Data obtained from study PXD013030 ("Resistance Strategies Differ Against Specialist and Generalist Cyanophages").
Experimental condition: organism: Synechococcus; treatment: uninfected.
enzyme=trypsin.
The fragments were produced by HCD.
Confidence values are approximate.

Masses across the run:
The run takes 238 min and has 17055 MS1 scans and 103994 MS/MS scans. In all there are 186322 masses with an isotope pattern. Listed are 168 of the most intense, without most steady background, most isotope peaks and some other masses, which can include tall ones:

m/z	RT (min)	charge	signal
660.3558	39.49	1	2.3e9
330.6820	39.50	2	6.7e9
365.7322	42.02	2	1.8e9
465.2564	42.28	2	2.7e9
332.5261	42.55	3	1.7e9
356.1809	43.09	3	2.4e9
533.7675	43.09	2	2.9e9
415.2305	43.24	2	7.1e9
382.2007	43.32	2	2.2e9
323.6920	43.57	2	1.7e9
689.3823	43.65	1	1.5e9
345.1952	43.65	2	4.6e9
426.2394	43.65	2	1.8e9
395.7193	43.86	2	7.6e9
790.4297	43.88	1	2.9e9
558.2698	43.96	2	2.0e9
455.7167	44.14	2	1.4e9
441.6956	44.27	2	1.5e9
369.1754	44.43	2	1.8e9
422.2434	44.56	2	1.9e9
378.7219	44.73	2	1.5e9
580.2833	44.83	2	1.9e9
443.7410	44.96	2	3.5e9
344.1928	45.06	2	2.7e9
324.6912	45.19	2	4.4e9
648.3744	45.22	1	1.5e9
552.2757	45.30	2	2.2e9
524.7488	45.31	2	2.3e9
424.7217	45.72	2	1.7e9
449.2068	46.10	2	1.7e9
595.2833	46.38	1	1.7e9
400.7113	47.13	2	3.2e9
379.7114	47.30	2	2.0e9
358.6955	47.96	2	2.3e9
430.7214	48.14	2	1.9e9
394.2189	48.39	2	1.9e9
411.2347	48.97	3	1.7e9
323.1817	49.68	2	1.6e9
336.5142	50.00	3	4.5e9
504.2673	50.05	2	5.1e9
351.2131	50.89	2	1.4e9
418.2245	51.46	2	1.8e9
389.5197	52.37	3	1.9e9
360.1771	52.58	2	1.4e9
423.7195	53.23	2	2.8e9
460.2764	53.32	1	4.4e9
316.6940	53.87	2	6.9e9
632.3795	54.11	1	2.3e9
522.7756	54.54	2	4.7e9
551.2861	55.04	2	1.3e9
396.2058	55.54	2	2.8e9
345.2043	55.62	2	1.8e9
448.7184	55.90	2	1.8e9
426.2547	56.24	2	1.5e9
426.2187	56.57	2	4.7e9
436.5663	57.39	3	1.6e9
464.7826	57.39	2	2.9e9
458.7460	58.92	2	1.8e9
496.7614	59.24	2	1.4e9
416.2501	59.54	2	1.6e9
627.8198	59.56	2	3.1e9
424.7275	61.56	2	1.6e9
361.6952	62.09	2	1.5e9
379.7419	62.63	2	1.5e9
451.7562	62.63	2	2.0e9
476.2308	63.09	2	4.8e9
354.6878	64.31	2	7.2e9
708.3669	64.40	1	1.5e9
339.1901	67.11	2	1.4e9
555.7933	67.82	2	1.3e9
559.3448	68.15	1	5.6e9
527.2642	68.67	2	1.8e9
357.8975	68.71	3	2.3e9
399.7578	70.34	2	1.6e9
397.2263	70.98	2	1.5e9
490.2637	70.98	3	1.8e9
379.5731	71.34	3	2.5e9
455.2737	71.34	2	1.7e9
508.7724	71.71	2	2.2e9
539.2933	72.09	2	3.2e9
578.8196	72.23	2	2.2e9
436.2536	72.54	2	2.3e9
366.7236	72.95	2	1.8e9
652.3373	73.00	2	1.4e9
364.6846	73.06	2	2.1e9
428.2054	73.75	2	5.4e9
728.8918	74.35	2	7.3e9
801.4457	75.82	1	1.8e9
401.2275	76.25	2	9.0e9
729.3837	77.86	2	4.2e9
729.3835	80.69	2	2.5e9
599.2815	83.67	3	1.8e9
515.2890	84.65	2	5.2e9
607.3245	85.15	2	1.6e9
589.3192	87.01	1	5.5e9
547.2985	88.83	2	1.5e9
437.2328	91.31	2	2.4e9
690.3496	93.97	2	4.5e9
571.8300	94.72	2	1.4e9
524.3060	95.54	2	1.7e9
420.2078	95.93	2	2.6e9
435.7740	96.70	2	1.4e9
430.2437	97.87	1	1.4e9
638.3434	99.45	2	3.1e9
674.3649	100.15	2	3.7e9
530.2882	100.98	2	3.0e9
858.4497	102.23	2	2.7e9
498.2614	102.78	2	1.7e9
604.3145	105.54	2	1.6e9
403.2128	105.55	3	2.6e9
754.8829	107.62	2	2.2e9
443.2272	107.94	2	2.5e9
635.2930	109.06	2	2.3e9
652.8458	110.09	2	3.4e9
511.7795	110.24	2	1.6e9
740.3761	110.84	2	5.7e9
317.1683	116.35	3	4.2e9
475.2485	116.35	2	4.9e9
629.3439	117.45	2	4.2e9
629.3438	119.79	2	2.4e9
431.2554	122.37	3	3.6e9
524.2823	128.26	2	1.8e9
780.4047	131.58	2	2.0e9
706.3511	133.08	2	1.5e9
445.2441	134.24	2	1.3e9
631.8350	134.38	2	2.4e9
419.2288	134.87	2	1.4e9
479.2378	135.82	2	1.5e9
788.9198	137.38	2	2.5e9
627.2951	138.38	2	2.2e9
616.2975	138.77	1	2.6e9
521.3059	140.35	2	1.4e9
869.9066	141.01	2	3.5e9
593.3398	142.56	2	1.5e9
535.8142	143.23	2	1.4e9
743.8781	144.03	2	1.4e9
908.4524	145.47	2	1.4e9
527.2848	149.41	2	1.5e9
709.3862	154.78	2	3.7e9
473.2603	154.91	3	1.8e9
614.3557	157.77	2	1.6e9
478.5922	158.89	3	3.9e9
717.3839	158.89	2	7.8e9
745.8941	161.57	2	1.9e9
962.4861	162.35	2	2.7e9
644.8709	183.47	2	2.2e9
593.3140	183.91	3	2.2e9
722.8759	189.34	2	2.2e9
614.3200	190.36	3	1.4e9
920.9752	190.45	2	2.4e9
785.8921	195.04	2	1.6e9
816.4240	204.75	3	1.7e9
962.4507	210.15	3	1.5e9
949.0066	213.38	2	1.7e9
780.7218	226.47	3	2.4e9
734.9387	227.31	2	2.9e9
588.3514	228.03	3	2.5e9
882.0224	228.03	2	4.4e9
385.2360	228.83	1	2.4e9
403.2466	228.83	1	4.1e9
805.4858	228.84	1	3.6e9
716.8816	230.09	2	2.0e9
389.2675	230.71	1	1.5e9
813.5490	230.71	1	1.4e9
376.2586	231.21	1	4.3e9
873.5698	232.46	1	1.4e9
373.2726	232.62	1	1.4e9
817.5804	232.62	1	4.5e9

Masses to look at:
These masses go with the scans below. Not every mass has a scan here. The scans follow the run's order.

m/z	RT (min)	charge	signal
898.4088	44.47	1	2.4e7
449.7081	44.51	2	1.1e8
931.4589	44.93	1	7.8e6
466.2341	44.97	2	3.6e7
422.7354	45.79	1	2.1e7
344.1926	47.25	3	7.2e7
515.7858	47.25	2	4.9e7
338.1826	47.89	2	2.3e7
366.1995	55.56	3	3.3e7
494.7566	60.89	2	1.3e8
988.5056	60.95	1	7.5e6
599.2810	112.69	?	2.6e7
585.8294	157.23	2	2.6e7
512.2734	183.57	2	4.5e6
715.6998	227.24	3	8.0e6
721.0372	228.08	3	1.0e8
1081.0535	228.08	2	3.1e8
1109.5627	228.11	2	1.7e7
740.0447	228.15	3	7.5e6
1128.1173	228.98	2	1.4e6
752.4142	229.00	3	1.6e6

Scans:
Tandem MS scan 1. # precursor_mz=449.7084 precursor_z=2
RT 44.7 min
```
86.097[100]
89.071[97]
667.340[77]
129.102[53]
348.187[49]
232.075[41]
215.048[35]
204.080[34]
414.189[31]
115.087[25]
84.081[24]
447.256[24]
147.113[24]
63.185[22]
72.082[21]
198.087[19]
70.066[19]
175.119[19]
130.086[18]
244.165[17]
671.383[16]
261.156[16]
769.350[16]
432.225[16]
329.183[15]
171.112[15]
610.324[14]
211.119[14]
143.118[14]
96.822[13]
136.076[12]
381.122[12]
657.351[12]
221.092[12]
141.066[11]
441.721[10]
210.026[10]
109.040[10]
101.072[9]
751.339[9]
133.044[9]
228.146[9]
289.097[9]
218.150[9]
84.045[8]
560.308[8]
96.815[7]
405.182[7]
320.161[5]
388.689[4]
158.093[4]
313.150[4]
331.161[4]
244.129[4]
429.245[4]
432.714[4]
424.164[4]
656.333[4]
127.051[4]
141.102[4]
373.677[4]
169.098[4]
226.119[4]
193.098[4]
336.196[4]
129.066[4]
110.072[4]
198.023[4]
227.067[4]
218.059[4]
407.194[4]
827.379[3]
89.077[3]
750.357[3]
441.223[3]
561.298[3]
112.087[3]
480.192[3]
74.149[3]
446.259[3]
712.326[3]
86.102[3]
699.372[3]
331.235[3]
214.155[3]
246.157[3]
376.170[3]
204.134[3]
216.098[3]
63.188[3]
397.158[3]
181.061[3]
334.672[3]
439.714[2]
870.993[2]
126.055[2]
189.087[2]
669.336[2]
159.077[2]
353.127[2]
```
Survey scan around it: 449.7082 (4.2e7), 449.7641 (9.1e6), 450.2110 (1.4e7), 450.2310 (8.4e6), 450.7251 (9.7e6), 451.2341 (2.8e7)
Identified fragments:
72.082,imm V
84.081,imm K-NH3
129.102,y(1)-H2O+
130.086,y(1)-NH3+
133.044,imm C(cam)
136.076,imm Y
147.113,y(1)+
204.080,a(2)+
232.075,b(2)+
244.129,y(2)-NH3+
261.156,y(2)+
289.097,b(3)+
320.161,internal GYV
331.161,y(3)-NH3+
348.187,y(3)+
381.122,internal C(cam)GY
405.182,y(7)-H2O++
407.194,internal GYVS
414.189,y(7)++
429.245,y(4)-H2O+
447.256,y(4)+
480.192,internal C(cam)GYV
610.324,y(5)+
667.340,y(6)+
827.379,y(7)+
Peptide: AC(cam)GYVSNK
Match probability: 0.99

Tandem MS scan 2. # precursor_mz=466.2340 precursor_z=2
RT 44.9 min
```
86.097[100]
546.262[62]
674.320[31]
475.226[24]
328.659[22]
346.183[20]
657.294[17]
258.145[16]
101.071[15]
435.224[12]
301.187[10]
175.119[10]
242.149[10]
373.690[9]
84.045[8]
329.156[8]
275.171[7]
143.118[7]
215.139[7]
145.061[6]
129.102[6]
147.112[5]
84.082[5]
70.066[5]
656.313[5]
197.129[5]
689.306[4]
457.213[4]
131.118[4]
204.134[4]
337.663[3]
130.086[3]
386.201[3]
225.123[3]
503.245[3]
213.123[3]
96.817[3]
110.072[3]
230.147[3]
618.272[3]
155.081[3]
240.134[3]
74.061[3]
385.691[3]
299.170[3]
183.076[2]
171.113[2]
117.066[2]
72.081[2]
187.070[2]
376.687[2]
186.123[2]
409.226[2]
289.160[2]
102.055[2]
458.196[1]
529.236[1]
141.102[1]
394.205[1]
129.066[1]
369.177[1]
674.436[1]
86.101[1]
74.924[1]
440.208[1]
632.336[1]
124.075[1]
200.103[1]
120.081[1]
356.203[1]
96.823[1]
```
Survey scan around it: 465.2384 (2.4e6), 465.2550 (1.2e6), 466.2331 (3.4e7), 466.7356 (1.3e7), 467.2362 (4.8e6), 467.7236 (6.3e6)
Identified fragments:
84.045,imm E-H2O
86.097,imm L/I
101.071,imm Q
102.055,imm E
117.066,a(2)+
143.118,internal GL-CO
145.061,b(2)+
171.113,internal GL
175.119,y(1)+
187.070,internal EG
200.103,internal QA
230.147,a(3)+
240.134,b(3)-H2O+
242.149,internal LQ
258.145,b(3)+
289.160,y(2)+
299.170,internal GLQ
328.659,y(6)-H2O++
329.156,y(3)-NH3+
337.663,y(6)++
346.183,y(3)+
369.177,b(4)-NH3+
385.691,y(7)-NH3++
386.201,b(4)+
394.205,y(7)++
440.208,b(5)-NH3+
457.213,y(4)-H2O+
458.196,y(4)-NH3+
475.226,y(4)+
529.236,y(5)-NH3+
546.262,y(5)+
656.313,y(6)-H2O+
657.294,y(6)-NH3+
674.320,y(6)+
Peptide: SGLQAEGNR
Match probability: 0.99

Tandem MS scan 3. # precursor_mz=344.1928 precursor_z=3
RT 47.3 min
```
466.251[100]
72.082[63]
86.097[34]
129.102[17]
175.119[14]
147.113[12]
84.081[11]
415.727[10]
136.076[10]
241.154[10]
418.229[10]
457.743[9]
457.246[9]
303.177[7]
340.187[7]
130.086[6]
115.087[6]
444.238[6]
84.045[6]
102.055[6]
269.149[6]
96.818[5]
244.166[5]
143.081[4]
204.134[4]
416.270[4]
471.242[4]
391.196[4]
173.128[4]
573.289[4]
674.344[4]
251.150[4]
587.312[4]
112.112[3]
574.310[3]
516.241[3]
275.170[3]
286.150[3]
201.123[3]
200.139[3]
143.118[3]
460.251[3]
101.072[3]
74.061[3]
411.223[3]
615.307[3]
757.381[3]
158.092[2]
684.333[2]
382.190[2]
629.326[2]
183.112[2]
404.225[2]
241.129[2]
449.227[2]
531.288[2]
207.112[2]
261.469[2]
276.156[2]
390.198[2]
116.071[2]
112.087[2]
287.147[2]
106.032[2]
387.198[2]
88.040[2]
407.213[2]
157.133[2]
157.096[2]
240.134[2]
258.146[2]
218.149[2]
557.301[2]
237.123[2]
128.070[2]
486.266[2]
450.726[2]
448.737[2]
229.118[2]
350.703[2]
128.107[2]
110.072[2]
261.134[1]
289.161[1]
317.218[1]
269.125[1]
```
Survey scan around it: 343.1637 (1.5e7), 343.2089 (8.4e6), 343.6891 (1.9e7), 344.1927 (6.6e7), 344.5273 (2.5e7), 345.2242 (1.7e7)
Identified fragments:
72.082,imm V
74.061,imm T
84.045,imm E-H2O
86.097,imm L/I
101.072,imm Q
102.055,imm E
112.087,imm R-NH3
158.092,y(1)-NH3+
173.128,a(2)+
175.119,y(1)+
183.112,b(2)-H2O+
201.123,b(2)+
286.150,y(2)-NH3+
303.177,y(2)+
387.198,internal TRE
407.213,y(6)-NH3++
415.727,y(6)++
457.246,y(7)-H2O++
457.743,y(7)-NH3++
466.251,y(7)++
486.266,b(4)+
516.241,internal TREE
587.312,a(5)+
615.307,b(5)+
674.344,y(5)+
Peptide: VTREELQR
Match probability: 0.99

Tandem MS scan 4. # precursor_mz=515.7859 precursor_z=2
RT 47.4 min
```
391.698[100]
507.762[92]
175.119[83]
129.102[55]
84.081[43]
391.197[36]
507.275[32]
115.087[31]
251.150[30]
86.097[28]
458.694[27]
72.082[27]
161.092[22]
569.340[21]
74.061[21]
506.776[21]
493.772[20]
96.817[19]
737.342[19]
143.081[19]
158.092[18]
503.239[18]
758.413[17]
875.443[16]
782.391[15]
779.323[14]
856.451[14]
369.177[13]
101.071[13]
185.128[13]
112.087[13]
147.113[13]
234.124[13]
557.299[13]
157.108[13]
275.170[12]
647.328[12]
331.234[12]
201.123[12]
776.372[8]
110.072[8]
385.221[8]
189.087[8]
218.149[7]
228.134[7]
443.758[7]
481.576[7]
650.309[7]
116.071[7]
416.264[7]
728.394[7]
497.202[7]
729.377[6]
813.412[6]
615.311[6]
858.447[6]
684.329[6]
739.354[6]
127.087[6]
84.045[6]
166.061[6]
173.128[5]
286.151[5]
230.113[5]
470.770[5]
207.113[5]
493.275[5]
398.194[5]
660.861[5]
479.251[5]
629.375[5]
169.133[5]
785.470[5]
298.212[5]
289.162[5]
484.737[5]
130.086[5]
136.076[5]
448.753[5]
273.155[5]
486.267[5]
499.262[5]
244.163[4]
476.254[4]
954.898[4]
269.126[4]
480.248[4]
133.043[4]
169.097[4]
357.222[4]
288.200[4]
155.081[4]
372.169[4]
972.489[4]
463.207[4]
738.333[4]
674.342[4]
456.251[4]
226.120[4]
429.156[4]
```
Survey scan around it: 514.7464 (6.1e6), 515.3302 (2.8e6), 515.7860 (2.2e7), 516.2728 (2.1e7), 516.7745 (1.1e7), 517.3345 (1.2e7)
The same neutral mass as scan 3, in a different charge state and at about the same time. Shared peaks include that scan's b(2)+, b(4)+, b(5)+, y(1)+ and y(5)+.
Identified fragments:
72.082,imm V
74.061,imm T
84.045,imm E-H2O
86.097,imm L/I
101.071,imm Q
112.087,imm R-NH3
157.108,y(1)-H2O+
158.092,y(1)-NH3+
173.128,a(2)+
175.119,y(1)+
201.123,b(2)+
273.155,y(4)++
286.151,y(2)-NH3+
357.222,b(3)+
416.264,y(3)+
486.267,b(4)+
506.776,prec-H2O++
507.275,prec-NH3++
615.311,b(5)+
674.342,y(5)+
728.394,b(6)+
813.412,y(6)-NH3+
856.451,b(7)+
Peptide: VTREELQR
Match probability: 0.99
Looks chimeric with: RVEALC(cam)QR (2+, m/z 516.27): b(3)+ 385.221, y(3)+ 463.207, b(5)+ 569.340, y(5)+ 647.328, y(6)+ 776.372, y(7)+ 875.443

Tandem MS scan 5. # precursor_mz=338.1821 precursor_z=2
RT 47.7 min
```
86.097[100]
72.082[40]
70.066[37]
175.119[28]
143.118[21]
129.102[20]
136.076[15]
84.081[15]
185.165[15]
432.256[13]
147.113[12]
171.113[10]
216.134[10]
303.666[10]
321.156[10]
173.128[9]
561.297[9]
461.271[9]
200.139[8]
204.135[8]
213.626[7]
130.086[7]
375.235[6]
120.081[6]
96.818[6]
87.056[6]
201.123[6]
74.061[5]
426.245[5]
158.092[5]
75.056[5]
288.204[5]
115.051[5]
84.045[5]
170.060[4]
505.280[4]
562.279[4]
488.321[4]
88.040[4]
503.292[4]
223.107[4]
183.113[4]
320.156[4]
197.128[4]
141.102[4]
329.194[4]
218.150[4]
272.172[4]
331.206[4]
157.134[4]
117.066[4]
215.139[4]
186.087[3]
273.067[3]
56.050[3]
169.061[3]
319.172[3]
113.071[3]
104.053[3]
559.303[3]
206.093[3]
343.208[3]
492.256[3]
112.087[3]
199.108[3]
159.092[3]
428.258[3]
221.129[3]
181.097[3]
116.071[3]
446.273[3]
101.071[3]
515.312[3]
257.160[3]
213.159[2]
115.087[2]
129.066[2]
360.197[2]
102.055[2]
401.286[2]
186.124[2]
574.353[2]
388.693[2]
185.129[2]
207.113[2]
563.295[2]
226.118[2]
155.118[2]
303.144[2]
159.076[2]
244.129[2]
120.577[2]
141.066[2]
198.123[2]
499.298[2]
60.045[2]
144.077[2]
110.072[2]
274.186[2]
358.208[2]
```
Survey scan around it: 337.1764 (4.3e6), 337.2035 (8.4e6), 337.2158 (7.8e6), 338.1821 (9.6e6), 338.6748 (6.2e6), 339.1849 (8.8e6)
Identified fragments: nothing assigned
Peptide: not identified

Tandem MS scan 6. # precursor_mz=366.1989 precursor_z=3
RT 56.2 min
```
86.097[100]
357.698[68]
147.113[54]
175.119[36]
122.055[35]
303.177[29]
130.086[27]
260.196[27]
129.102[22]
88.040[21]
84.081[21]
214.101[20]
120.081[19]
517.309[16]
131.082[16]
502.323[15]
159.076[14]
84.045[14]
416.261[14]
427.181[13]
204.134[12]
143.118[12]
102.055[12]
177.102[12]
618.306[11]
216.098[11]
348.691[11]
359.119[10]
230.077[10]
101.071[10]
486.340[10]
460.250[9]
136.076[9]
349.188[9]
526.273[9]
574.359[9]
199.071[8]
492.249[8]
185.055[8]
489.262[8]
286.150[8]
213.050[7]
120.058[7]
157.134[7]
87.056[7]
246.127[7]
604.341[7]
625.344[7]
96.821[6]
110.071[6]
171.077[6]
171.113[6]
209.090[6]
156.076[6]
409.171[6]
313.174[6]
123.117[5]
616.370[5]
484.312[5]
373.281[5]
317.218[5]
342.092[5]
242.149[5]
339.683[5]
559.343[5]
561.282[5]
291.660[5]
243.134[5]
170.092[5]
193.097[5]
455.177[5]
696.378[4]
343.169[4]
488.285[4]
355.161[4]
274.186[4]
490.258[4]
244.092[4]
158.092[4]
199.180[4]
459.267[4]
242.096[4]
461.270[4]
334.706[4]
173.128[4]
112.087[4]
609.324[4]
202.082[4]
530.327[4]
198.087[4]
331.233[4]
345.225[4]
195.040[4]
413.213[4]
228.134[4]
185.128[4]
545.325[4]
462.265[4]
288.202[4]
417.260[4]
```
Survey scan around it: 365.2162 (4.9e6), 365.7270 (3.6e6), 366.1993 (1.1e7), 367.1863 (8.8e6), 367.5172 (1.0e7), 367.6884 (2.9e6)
Identified fragments:
84.045,imm E-H2O
86.097,imm L/I
102.055,imm E
110.071,imm H
112.087,imm R-NH3
158.092,y(1)-NH3+
173.128,a(2)+
175.119,y(1)+
313.174,y(5)++
339.683,y(6)-H2O++
348.691,y(6)++
413.213,y(7)++
488.285,y(4)+
492.249,y(9)++
625.344,y(5)+
696.378,y(6)+
Peptide: ISAEAHELAR
Match probability: 0.90

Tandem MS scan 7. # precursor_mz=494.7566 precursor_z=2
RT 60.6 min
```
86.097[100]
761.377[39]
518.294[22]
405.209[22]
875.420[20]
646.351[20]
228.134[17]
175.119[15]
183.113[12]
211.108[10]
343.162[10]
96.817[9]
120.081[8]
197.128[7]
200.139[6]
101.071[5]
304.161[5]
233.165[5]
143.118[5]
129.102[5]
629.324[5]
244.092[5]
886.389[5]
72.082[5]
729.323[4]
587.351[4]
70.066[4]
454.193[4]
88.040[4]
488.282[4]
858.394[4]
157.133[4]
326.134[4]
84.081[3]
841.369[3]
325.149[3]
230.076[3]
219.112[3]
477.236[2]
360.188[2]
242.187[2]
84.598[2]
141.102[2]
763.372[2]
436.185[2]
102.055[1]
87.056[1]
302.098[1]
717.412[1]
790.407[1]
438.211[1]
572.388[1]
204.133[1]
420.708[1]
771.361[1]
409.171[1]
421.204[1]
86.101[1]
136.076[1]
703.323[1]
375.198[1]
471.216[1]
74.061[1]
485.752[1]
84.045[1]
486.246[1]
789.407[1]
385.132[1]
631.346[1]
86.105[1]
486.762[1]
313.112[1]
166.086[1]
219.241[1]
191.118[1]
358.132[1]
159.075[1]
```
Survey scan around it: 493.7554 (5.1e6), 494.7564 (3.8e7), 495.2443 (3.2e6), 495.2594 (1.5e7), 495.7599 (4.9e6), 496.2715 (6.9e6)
Identified fragments:
74.061,imm T
84.045,imm E-H2O
86.097,imm L/I
87.056,imm N
88.040,imm D
101.071,imm Q
102.055,imm E
175.119,y(1)+
200.139,a(2)+
211.108,b(2)-NH3+
228.134,b(2)+
230.076,internal ND
244.092,internal DQ
304.161,y(2)+
325.149,b(3)-H2O+
326.134,b(3)-NH3+
343.162,b(3)+
358.132,internal NDQ
405.209,y(3)+
438.211,y(7)++
454.193,b(4)-NH3+
471.216,b(4)+
485.752,prec-H2O++
486.246,prec-NH3++
518.294,y(4)+
629.324,y(5)-NH3+
646.351,y(5)+
761.377,y(6)+
858.394,y(7)-NH3+
875.420,y(7)+
Peptide: LNDQLTER
Match probability: 0.99

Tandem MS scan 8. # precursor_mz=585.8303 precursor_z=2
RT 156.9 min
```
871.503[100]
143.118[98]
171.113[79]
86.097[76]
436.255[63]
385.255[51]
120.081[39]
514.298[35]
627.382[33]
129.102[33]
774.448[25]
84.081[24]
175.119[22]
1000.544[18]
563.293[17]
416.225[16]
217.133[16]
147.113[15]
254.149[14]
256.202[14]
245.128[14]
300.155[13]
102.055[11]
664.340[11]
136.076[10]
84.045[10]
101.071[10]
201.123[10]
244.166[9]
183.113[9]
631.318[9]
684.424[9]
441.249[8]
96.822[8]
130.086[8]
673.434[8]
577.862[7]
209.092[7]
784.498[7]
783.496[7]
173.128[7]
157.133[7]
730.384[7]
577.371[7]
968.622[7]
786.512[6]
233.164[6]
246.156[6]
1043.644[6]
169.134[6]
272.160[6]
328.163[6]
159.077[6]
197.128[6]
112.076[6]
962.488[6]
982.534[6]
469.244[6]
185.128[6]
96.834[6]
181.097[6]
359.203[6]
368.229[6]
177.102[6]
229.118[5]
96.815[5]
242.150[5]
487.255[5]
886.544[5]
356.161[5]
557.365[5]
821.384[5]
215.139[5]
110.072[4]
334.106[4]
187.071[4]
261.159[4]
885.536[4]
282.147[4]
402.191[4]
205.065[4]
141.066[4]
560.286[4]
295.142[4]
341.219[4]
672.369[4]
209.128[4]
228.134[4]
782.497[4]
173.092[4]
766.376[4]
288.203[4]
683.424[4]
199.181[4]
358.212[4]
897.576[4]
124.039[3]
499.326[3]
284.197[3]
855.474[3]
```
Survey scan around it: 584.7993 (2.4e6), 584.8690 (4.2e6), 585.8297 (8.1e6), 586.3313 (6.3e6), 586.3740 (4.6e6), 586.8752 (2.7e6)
Identified fragments:
84.045,imm E-H2O
86.097,imm L/I
102.055,imm E
120.081,imm F
143.118,a(2)+
171.113,b(2)+
175.119,y(1)+
201.123,internal VE-CO
217.133,internal PF-CO
229.118,internal VE
233.164,internal FL-CO
245.128,internal PF
261.159,internal FL
272.160,a(3)+
282.147,b(3)-H2O+
288.203,y(2)+
300.155,b(3)+
358.212,internal PFL
368.229,y(3)-NH3+
385.255,y(3)+
436.255,y(7)++
487.255,internal EPFL
514.298,y(4)+
627.382,y(5)+
774.448,y(6)+
871.503,y(7)+
982.534,y(8)-H2O+
1000.544,y(8)+
Peptide: AVEPFLEPLR
Match probability: 0.99

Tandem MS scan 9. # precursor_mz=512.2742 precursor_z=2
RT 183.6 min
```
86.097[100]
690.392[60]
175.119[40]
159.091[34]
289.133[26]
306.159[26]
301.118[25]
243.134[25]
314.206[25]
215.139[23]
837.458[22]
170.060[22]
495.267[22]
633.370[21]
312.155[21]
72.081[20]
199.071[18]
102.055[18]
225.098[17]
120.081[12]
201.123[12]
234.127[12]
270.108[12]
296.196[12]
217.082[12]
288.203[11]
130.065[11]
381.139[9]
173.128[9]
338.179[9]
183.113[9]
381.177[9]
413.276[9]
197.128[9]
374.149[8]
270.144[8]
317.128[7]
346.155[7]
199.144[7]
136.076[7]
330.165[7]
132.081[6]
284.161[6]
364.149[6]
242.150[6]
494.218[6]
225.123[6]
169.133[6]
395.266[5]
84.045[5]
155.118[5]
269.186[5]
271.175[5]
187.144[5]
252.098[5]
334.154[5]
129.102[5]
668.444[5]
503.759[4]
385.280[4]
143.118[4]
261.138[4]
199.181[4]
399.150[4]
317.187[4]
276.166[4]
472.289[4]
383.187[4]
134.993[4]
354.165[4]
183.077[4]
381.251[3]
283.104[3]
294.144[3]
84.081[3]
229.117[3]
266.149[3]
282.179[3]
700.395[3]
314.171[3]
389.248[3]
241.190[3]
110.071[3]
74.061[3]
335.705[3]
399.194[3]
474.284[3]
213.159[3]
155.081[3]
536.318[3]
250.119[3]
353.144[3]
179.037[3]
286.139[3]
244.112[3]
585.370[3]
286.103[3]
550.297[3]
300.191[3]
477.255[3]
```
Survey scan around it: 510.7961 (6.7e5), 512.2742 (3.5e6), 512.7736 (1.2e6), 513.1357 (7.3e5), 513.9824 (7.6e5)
Identified fragments:
74.061,imm T
86.097,imm L/I
120.081,imm F
159.091,imm W
175.119,y(1)+
276.166,y(2)+
306.159,a(2)+
317.187,y(5)++
334.154,b(2)+
389.248,y(3)+
503.759,prec-NH3++
536.318,y(4)+
633.370,y(5)+
690.392,y(6)+
837.458,y(7)+
Peptide: WFGPFLTR
Match probability: 0.99

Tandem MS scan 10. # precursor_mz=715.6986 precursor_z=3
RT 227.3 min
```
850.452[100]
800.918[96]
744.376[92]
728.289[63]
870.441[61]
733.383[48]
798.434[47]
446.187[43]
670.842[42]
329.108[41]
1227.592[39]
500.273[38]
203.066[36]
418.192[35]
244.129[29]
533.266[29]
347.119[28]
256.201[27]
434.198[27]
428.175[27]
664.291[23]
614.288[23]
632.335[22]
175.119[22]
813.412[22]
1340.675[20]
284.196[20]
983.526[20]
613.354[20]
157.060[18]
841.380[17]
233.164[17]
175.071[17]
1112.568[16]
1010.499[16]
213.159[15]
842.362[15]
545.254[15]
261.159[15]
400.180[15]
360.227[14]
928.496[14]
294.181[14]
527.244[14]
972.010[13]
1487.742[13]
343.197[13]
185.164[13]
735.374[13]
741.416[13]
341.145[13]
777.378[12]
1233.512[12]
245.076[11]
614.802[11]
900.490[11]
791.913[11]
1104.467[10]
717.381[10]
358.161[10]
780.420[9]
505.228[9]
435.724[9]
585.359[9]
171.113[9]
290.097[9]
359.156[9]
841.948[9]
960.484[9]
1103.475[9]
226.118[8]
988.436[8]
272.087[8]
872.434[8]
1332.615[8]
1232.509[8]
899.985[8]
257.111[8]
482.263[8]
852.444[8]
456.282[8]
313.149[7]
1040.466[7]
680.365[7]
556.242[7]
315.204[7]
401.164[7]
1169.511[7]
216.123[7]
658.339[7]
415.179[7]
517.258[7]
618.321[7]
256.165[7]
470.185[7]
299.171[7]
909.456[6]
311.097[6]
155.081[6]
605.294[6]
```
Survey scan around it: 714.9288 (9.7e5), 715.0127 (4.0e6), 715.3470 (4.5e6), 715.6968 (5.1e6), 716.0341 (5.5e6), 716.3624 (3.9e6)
Identified fragments:
175.071,a(2)+
175.119,y(1)+
185.164,internal VL-CO
203.066,b(2)+
213.159,internal VL
226.118,internal SGV-H2O
233.164,internal LF-CO
244.129,internal SGV
245.076,internal DE
256.165,internal GVV
261.159,internal LF
272.087,b(3)-H2O+
290.097,b(3)+
329.108,b(4)-H2O+
343.197,internal SGVV
347.119,b(4)+
358.161,internal IDE
359.156,internal DSGV
360.227,internal VLF
418.192,a(5)+
428.175,b(5)-H2O+
434.198,y(4)+
435.724,y(8)++
446.187,b(5)+
505.228,internal FIDE
517.258,a(6)+
527.244,b(6)-H2O+
533.266,y(5)+
545.254,b(6)+
605.294,y(11)-H2O++
632.335,y(6)+
658.339,b(7)+
670.842,y(12)++
733.383,y(7)+
735.374,y(13)-H2O++
744.376,y(13)++
791.913,y(14)-H2O++
800.918,y(14)++
850.452,y(15)++
870.441,y(8)+
899.985,y(16)++
900.490,y(16)++ isotope
928.496,y(17)++
972.010,y(18)++
983.526,y(9)+
1112.568,y(10)+
1227.592,y(11)+
1340.675,y(12)+
1487.742,y(13)+
Peptide: SDSGVVLFIDELHTVVGSDR
Match probability: 0.99

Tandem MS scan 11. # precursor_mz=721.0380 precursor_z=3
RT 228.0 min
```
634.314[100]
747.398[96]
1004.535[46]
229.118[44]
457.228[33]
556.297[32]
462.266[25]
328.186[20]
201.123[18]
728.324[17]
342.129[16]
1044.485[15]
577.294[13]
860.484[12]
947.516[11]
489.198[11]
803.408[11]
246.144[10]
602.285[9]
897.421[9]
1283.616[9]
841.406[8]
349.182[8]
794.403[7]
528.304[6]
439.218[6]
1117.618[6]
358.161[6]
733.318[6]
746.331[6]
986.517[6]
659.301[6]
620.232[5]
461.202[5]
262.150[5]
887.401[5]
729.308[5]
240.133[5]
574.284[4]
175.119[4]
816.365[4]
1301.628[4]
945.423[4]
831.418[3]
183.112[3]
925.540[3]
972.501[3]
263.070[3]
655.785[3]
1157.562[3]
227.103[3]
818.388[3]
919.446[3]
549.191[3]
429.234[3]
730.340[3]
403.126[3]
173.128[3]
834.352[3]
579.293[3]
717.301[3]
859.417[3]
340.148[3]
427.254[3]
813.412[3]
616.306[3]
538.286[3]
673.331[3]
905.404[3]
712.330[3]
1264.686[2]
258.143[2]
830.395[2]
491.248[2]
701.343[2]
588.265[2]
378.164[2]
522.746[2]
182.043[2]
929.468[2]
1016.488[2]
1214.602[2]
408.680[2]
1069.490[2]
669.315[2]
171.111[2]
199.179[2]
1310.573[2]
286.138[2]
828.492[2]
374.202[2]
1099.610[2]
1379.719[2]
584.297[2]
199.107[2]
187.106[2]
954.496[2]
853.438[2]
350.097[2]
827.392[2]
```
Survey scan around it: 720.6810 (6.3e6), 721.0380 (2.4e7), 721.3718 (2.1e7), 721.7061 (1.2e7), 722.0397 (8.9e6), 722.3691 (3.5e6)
Identified fragments:
171.111,internal LG
175.119,y(1)+
199.107,internal PE-CO
201.123,a(2)+
227.103,internal PE
229.118,b(2)+
240.133,internal LGS-H2O
258.143,internal LGS
262.150,y(2)+
286.138,internal IGD
328.186,b(3)+
340.148,internal EVE-H2O
342.129,internal PED
349.182,y(3)+
358.161,internal EVE
374.202,y(7)++
429.234,a(4)+
439.218,b(4)-H2O+
457.228,b(4)+
462.266,y(4)+
489.198,internal PEDF
528.304,a(5)+
538.286,b(5)-H2O+
556.297,b(5)+
577.294,y(5)+
602.285,internal PEDFL
616.306,y(6)-H2O+
634.314,y(6)+
659.301,internal PEDFLG
747.398,y(7)+
794.403,y(15)-H2O++
803.408,y(15)++
860.484,y(8)+
897.421,b(8)+
947.516,y(9)+
986.517,y(10)-H2O+
1004.535,y(10)+
1016.488,a(9)+
1044.485,b(9)+
1099.610,y(11)-H2O+
1117.618,y(11)+
1157.562,b(10)+
1214.602,b(11)+
1264.686,y(12)+
1283.616,b(12)-H2O+
1301.628,b(12)+
1379.719,y(13)+
Peptide: VEVEVPEDFLGSIIGDLSSR
Match probability: 0.99

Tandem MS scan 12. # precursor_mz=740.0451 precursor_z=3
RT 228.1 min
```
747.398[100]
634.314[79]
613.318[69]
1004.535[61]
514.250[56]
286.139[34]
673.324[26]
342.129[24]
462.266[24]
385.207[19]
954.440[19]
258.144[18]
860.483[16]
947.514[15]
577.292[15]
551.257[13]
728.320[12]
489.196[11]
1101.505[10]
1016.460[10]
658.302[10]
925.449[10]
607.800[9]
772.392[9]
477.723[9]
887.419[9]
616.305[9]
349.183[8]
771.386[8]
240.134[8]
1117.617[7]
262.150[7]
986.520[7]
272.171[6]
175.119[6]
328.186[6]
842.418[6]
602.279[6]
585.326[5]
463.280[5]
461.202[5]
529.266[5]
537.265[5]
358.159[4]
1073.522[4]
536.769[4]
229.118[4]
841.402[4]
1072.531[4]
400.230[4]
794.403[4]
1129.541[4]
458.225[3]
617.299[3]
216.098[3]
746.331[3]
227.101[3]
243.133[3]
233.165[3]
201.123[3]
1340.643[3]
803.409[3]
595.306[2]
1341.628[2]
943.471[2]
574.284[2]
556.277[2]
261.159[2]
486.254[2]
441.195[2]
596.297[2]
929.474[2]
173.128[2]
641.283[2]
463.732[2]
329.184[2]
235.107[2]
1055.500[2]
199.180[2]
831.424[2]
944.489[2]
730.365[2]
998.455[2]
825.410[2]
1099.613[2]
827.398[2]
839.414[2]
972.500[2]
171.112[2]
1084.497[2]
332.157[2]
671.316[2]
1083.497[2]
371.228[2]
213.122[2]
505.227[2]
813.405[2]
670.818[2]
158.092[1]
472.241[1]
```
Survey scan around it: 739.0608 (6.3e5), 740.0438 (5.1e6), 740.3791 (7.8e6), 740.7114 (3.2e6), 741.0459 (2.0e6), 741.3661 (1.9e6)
Identified fragments:
158.092,y(1)-NH3+
171.112,internal LG
173.128,internal SI-CO
175.119,y(1)+
201.123,internal SI
227.101,internal PE
229.118,internal EV
233.165,internal FL-CO
258.144,a(2)+
261.159,internal FL
262.150,y(2)+
286.139,b(2)+
328.186,internal VEV
332.157,y(3)-NH3+
342.129,internal PED
349.183,y(3)+
358.159,internal EVE
371.228,internal LGSI
385.207,b(3)+
441.195,internal VPED
462.266,y(4)+
486.254,a(4)+
489.196,internal PEDF
505.227,internal EDFL
514.250,b(4)+
577.292,y(5)+
585.326,a(5)+
595.306,b(5)-H2O+
602.279,internal PEDFL
613.318,b(5)+
616.305,y(6)-H2O+
634.314,y(6)+
730.365,y(7)-NH3+
747.398,y(7)+
794.403,y(15)-H2O++
803.409,y(15)++
839.414,b(7)+
860.483,y(8)+
947.514,y(9)+
954.440,b(8)+
986.520,y(10)-H2O+
1004.535,y(10)+
1083.497,b(9)-H2O+
1084.497,b(9)-H2O+ isotope
1099.613,y(11)-H2O+
1101.505,b(9)+
1117.617,y(11)+
1340.643,b(12)-H2O+
Peptide: (cam)-VEVEVPEDFLGSIIGDLSSR
Match probability: 0.45
Not ruled out: VE(cam)VEVPEDFLGSIIGDLSSR (prob. 0.20)
The site of the modification is ambiguous.

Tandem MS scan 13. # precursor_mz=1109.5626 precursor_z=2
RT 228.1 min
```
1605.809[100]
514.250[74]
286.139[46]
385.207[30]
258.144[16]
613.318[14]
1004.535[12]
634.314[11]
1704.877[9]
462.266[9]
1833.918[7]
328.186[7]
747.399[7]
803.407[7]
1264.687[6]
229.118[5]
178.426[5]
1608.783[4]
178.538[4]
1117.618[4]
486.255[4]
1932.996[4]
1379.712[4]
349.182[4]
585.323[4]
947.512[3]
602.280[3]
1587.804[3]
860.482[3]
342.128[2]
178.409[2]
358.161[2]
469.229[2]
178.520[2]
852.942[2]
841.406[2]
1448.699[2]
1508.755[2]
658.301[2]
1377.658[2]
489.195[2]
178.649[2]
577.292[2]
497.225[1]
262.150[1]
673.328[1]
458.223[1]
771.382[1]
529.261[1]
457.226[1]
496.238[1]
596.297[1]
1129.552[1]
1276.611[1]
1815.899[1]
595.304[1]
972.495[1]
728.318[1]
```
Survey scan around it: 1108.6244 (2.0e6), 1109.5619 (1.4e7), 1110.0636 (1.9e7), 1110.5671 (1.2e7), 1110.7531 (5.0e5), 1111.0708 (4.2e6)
Relative to scan 11, the neutral mass is about 57.02 Da heavier. Shared peaks include that scan's y(7)+, y(8)+, y(9)+, y(10)+, y(11)+, y(12)+, y(13)+ and y(15)++. Shifted by that mass: scan 11's b(2)+ to 286.139, b(3)+ to 385.207, b(4)+ to 514.250, b(5)+ to 613.318.
Identified fragments:
229.118,internal EV
258.144,a(2)+
262.150,y(2)+
286.139,b(2)+
328.186,internal VEV
342.128,internal PED
349.182,y(3)+
358.161,internal EVE
385.207,b(3)+
457.226,internal EVEV
462.266,y(4)+
486.255,a(4)+
489.195,internal PEDF
496.238,b(4)-H2O+
514.250,b(4)+
577.292,y(5)+
585.323,a(5)+
595.304,b(5)-H2O+
602.280,internal PEDFL
613.318,b(5)+
634.314,y(6)+
747.399,y(7)+
803.407,y(15)++
852.942,y(16)++
860.482,y(8)+
947.512,y(9)+
1004.535,y(10)+
1117.618,y(11)+
1264.687,y(12)+
1379.712,y(13)+
1508.755,y(14)+
1587.804,y(15)-H2O+
1605.809,y(15)+
1704.877,y(16)+
1815.899,y(17)-H2O+
1833.918,y(17)+
1932.996,y(18)+
Peptide: (cam)-VEVEVPEDFLGSIIGDLSSR
Match probability: 0.50
Not ruled out: VE(cam)VEVPEDFLGSIIGDLSSR (prob. 0.20)
The site of the modification is ambiguous.

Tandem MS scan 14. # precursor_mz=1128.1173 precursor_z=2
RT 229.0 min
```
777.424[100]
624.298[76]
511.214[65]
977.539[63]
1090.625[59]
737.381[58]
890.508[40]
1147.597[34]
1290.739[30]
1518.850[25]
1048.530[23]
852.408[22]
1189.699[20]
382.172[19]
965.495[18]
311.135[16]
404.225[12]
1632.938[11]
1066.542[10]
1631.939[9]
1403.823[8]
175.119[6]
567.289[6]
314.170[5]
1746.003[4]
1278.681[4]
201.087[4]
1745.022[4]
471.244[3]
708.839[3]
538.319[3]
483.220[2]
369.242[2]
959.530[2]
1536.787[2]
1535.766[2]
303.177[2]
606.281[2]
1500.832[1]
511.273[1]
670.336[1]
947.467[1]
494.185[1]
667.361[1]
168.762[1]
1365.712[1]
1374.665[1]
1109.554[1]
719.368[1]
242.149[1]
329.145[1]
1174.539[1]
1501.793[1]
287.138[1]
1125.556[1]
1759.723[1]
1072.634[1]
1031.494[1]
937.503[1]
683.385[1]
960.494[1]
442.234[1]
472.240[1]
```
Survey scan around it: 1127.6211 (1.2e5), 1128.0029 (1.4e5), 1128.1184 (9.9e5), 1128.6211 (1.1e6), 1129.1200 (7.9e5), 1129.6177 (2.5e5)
Identified fragments:
175.119,y(1)+
201.087,internal AE
303.177,y(2)+
311.135,b(3)+
314.170,internal AEL
329.145,internal QAE
382.172,b(4)+
404.225,y(3)+
471.244,internal ELID
483.220,a(5)+
494.185,b(5)-NH3+
511.214,b(5)+
567.289,y(4)+
624.298,b(6)+
719.368,b(7)-H2O+
737.381,b(7)+
777.424,y(6)+
852.408,b(8)+
890.508,y(7)+
937.503,a(9)+
959.530,y(8)-H2O+
965.495,b(9)+
977.539,y(8)+
1048.530,b(10)-H2O+
1066.542,b(10)+
1090.625,y(9)+
1147.597,b(11)-H2O+
1189.699,y(10)+
1278.681,b(12)+
1290.739,y(11)+
1365.712,b(13)+
1403.823,y(12)+
1500.832,y(13)-H2O+
1518.850,y(13)+
1631.939,y(14)+
1632.938,y(14)+ isotope
1745.022,y(15)+
Peptide: (pyro)-QAQAELIDLTVLSLPLYTQR
Match probability: 0.99

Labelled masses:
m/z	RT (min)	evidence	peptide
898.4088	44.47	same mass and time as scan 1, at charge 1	AC(cam)GYVSNK
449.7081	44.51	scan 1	AC(cam)GYVSNK
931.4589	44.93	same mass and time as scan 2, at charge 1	SGLQAEGNR
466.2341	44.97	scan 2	SGLQAEGNR
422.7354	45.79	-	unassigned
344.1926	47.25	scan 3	VTREELQR
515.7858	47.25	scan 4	VTREELQR
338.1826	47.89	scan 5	unassigned
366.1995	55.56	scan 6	ISAEAHELAR
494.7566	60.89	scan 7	LNDQLTER
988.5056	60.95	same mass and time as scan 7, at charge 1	LNDQLTER
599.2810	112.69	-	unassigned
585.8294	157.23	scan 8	AVEPFLEPLR
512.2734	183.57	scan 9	WFGPFLTR
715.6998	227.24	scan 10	SDSGVVLFIDELHTVVGSDR
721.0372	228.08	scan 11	VEVEVPEDFLGSIIGDLSSR
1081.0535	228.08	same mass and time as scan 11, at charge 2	VEVEVPEDFLGSIIGDLSSR
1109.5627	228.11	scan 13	(cam)-VEVEVPEDFLGSIIGDLSSR (uncertain)
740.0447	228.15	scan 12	(cam)-VEVEVPEDFLGSIIGDLSSR (only a guess)
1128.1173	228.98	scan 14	(pyro)-QAQAELIDLTVLSLPLYTQR
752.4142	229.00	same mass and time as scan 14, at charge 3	(pyro)-QAQAELIDLTVLSLPLYTQR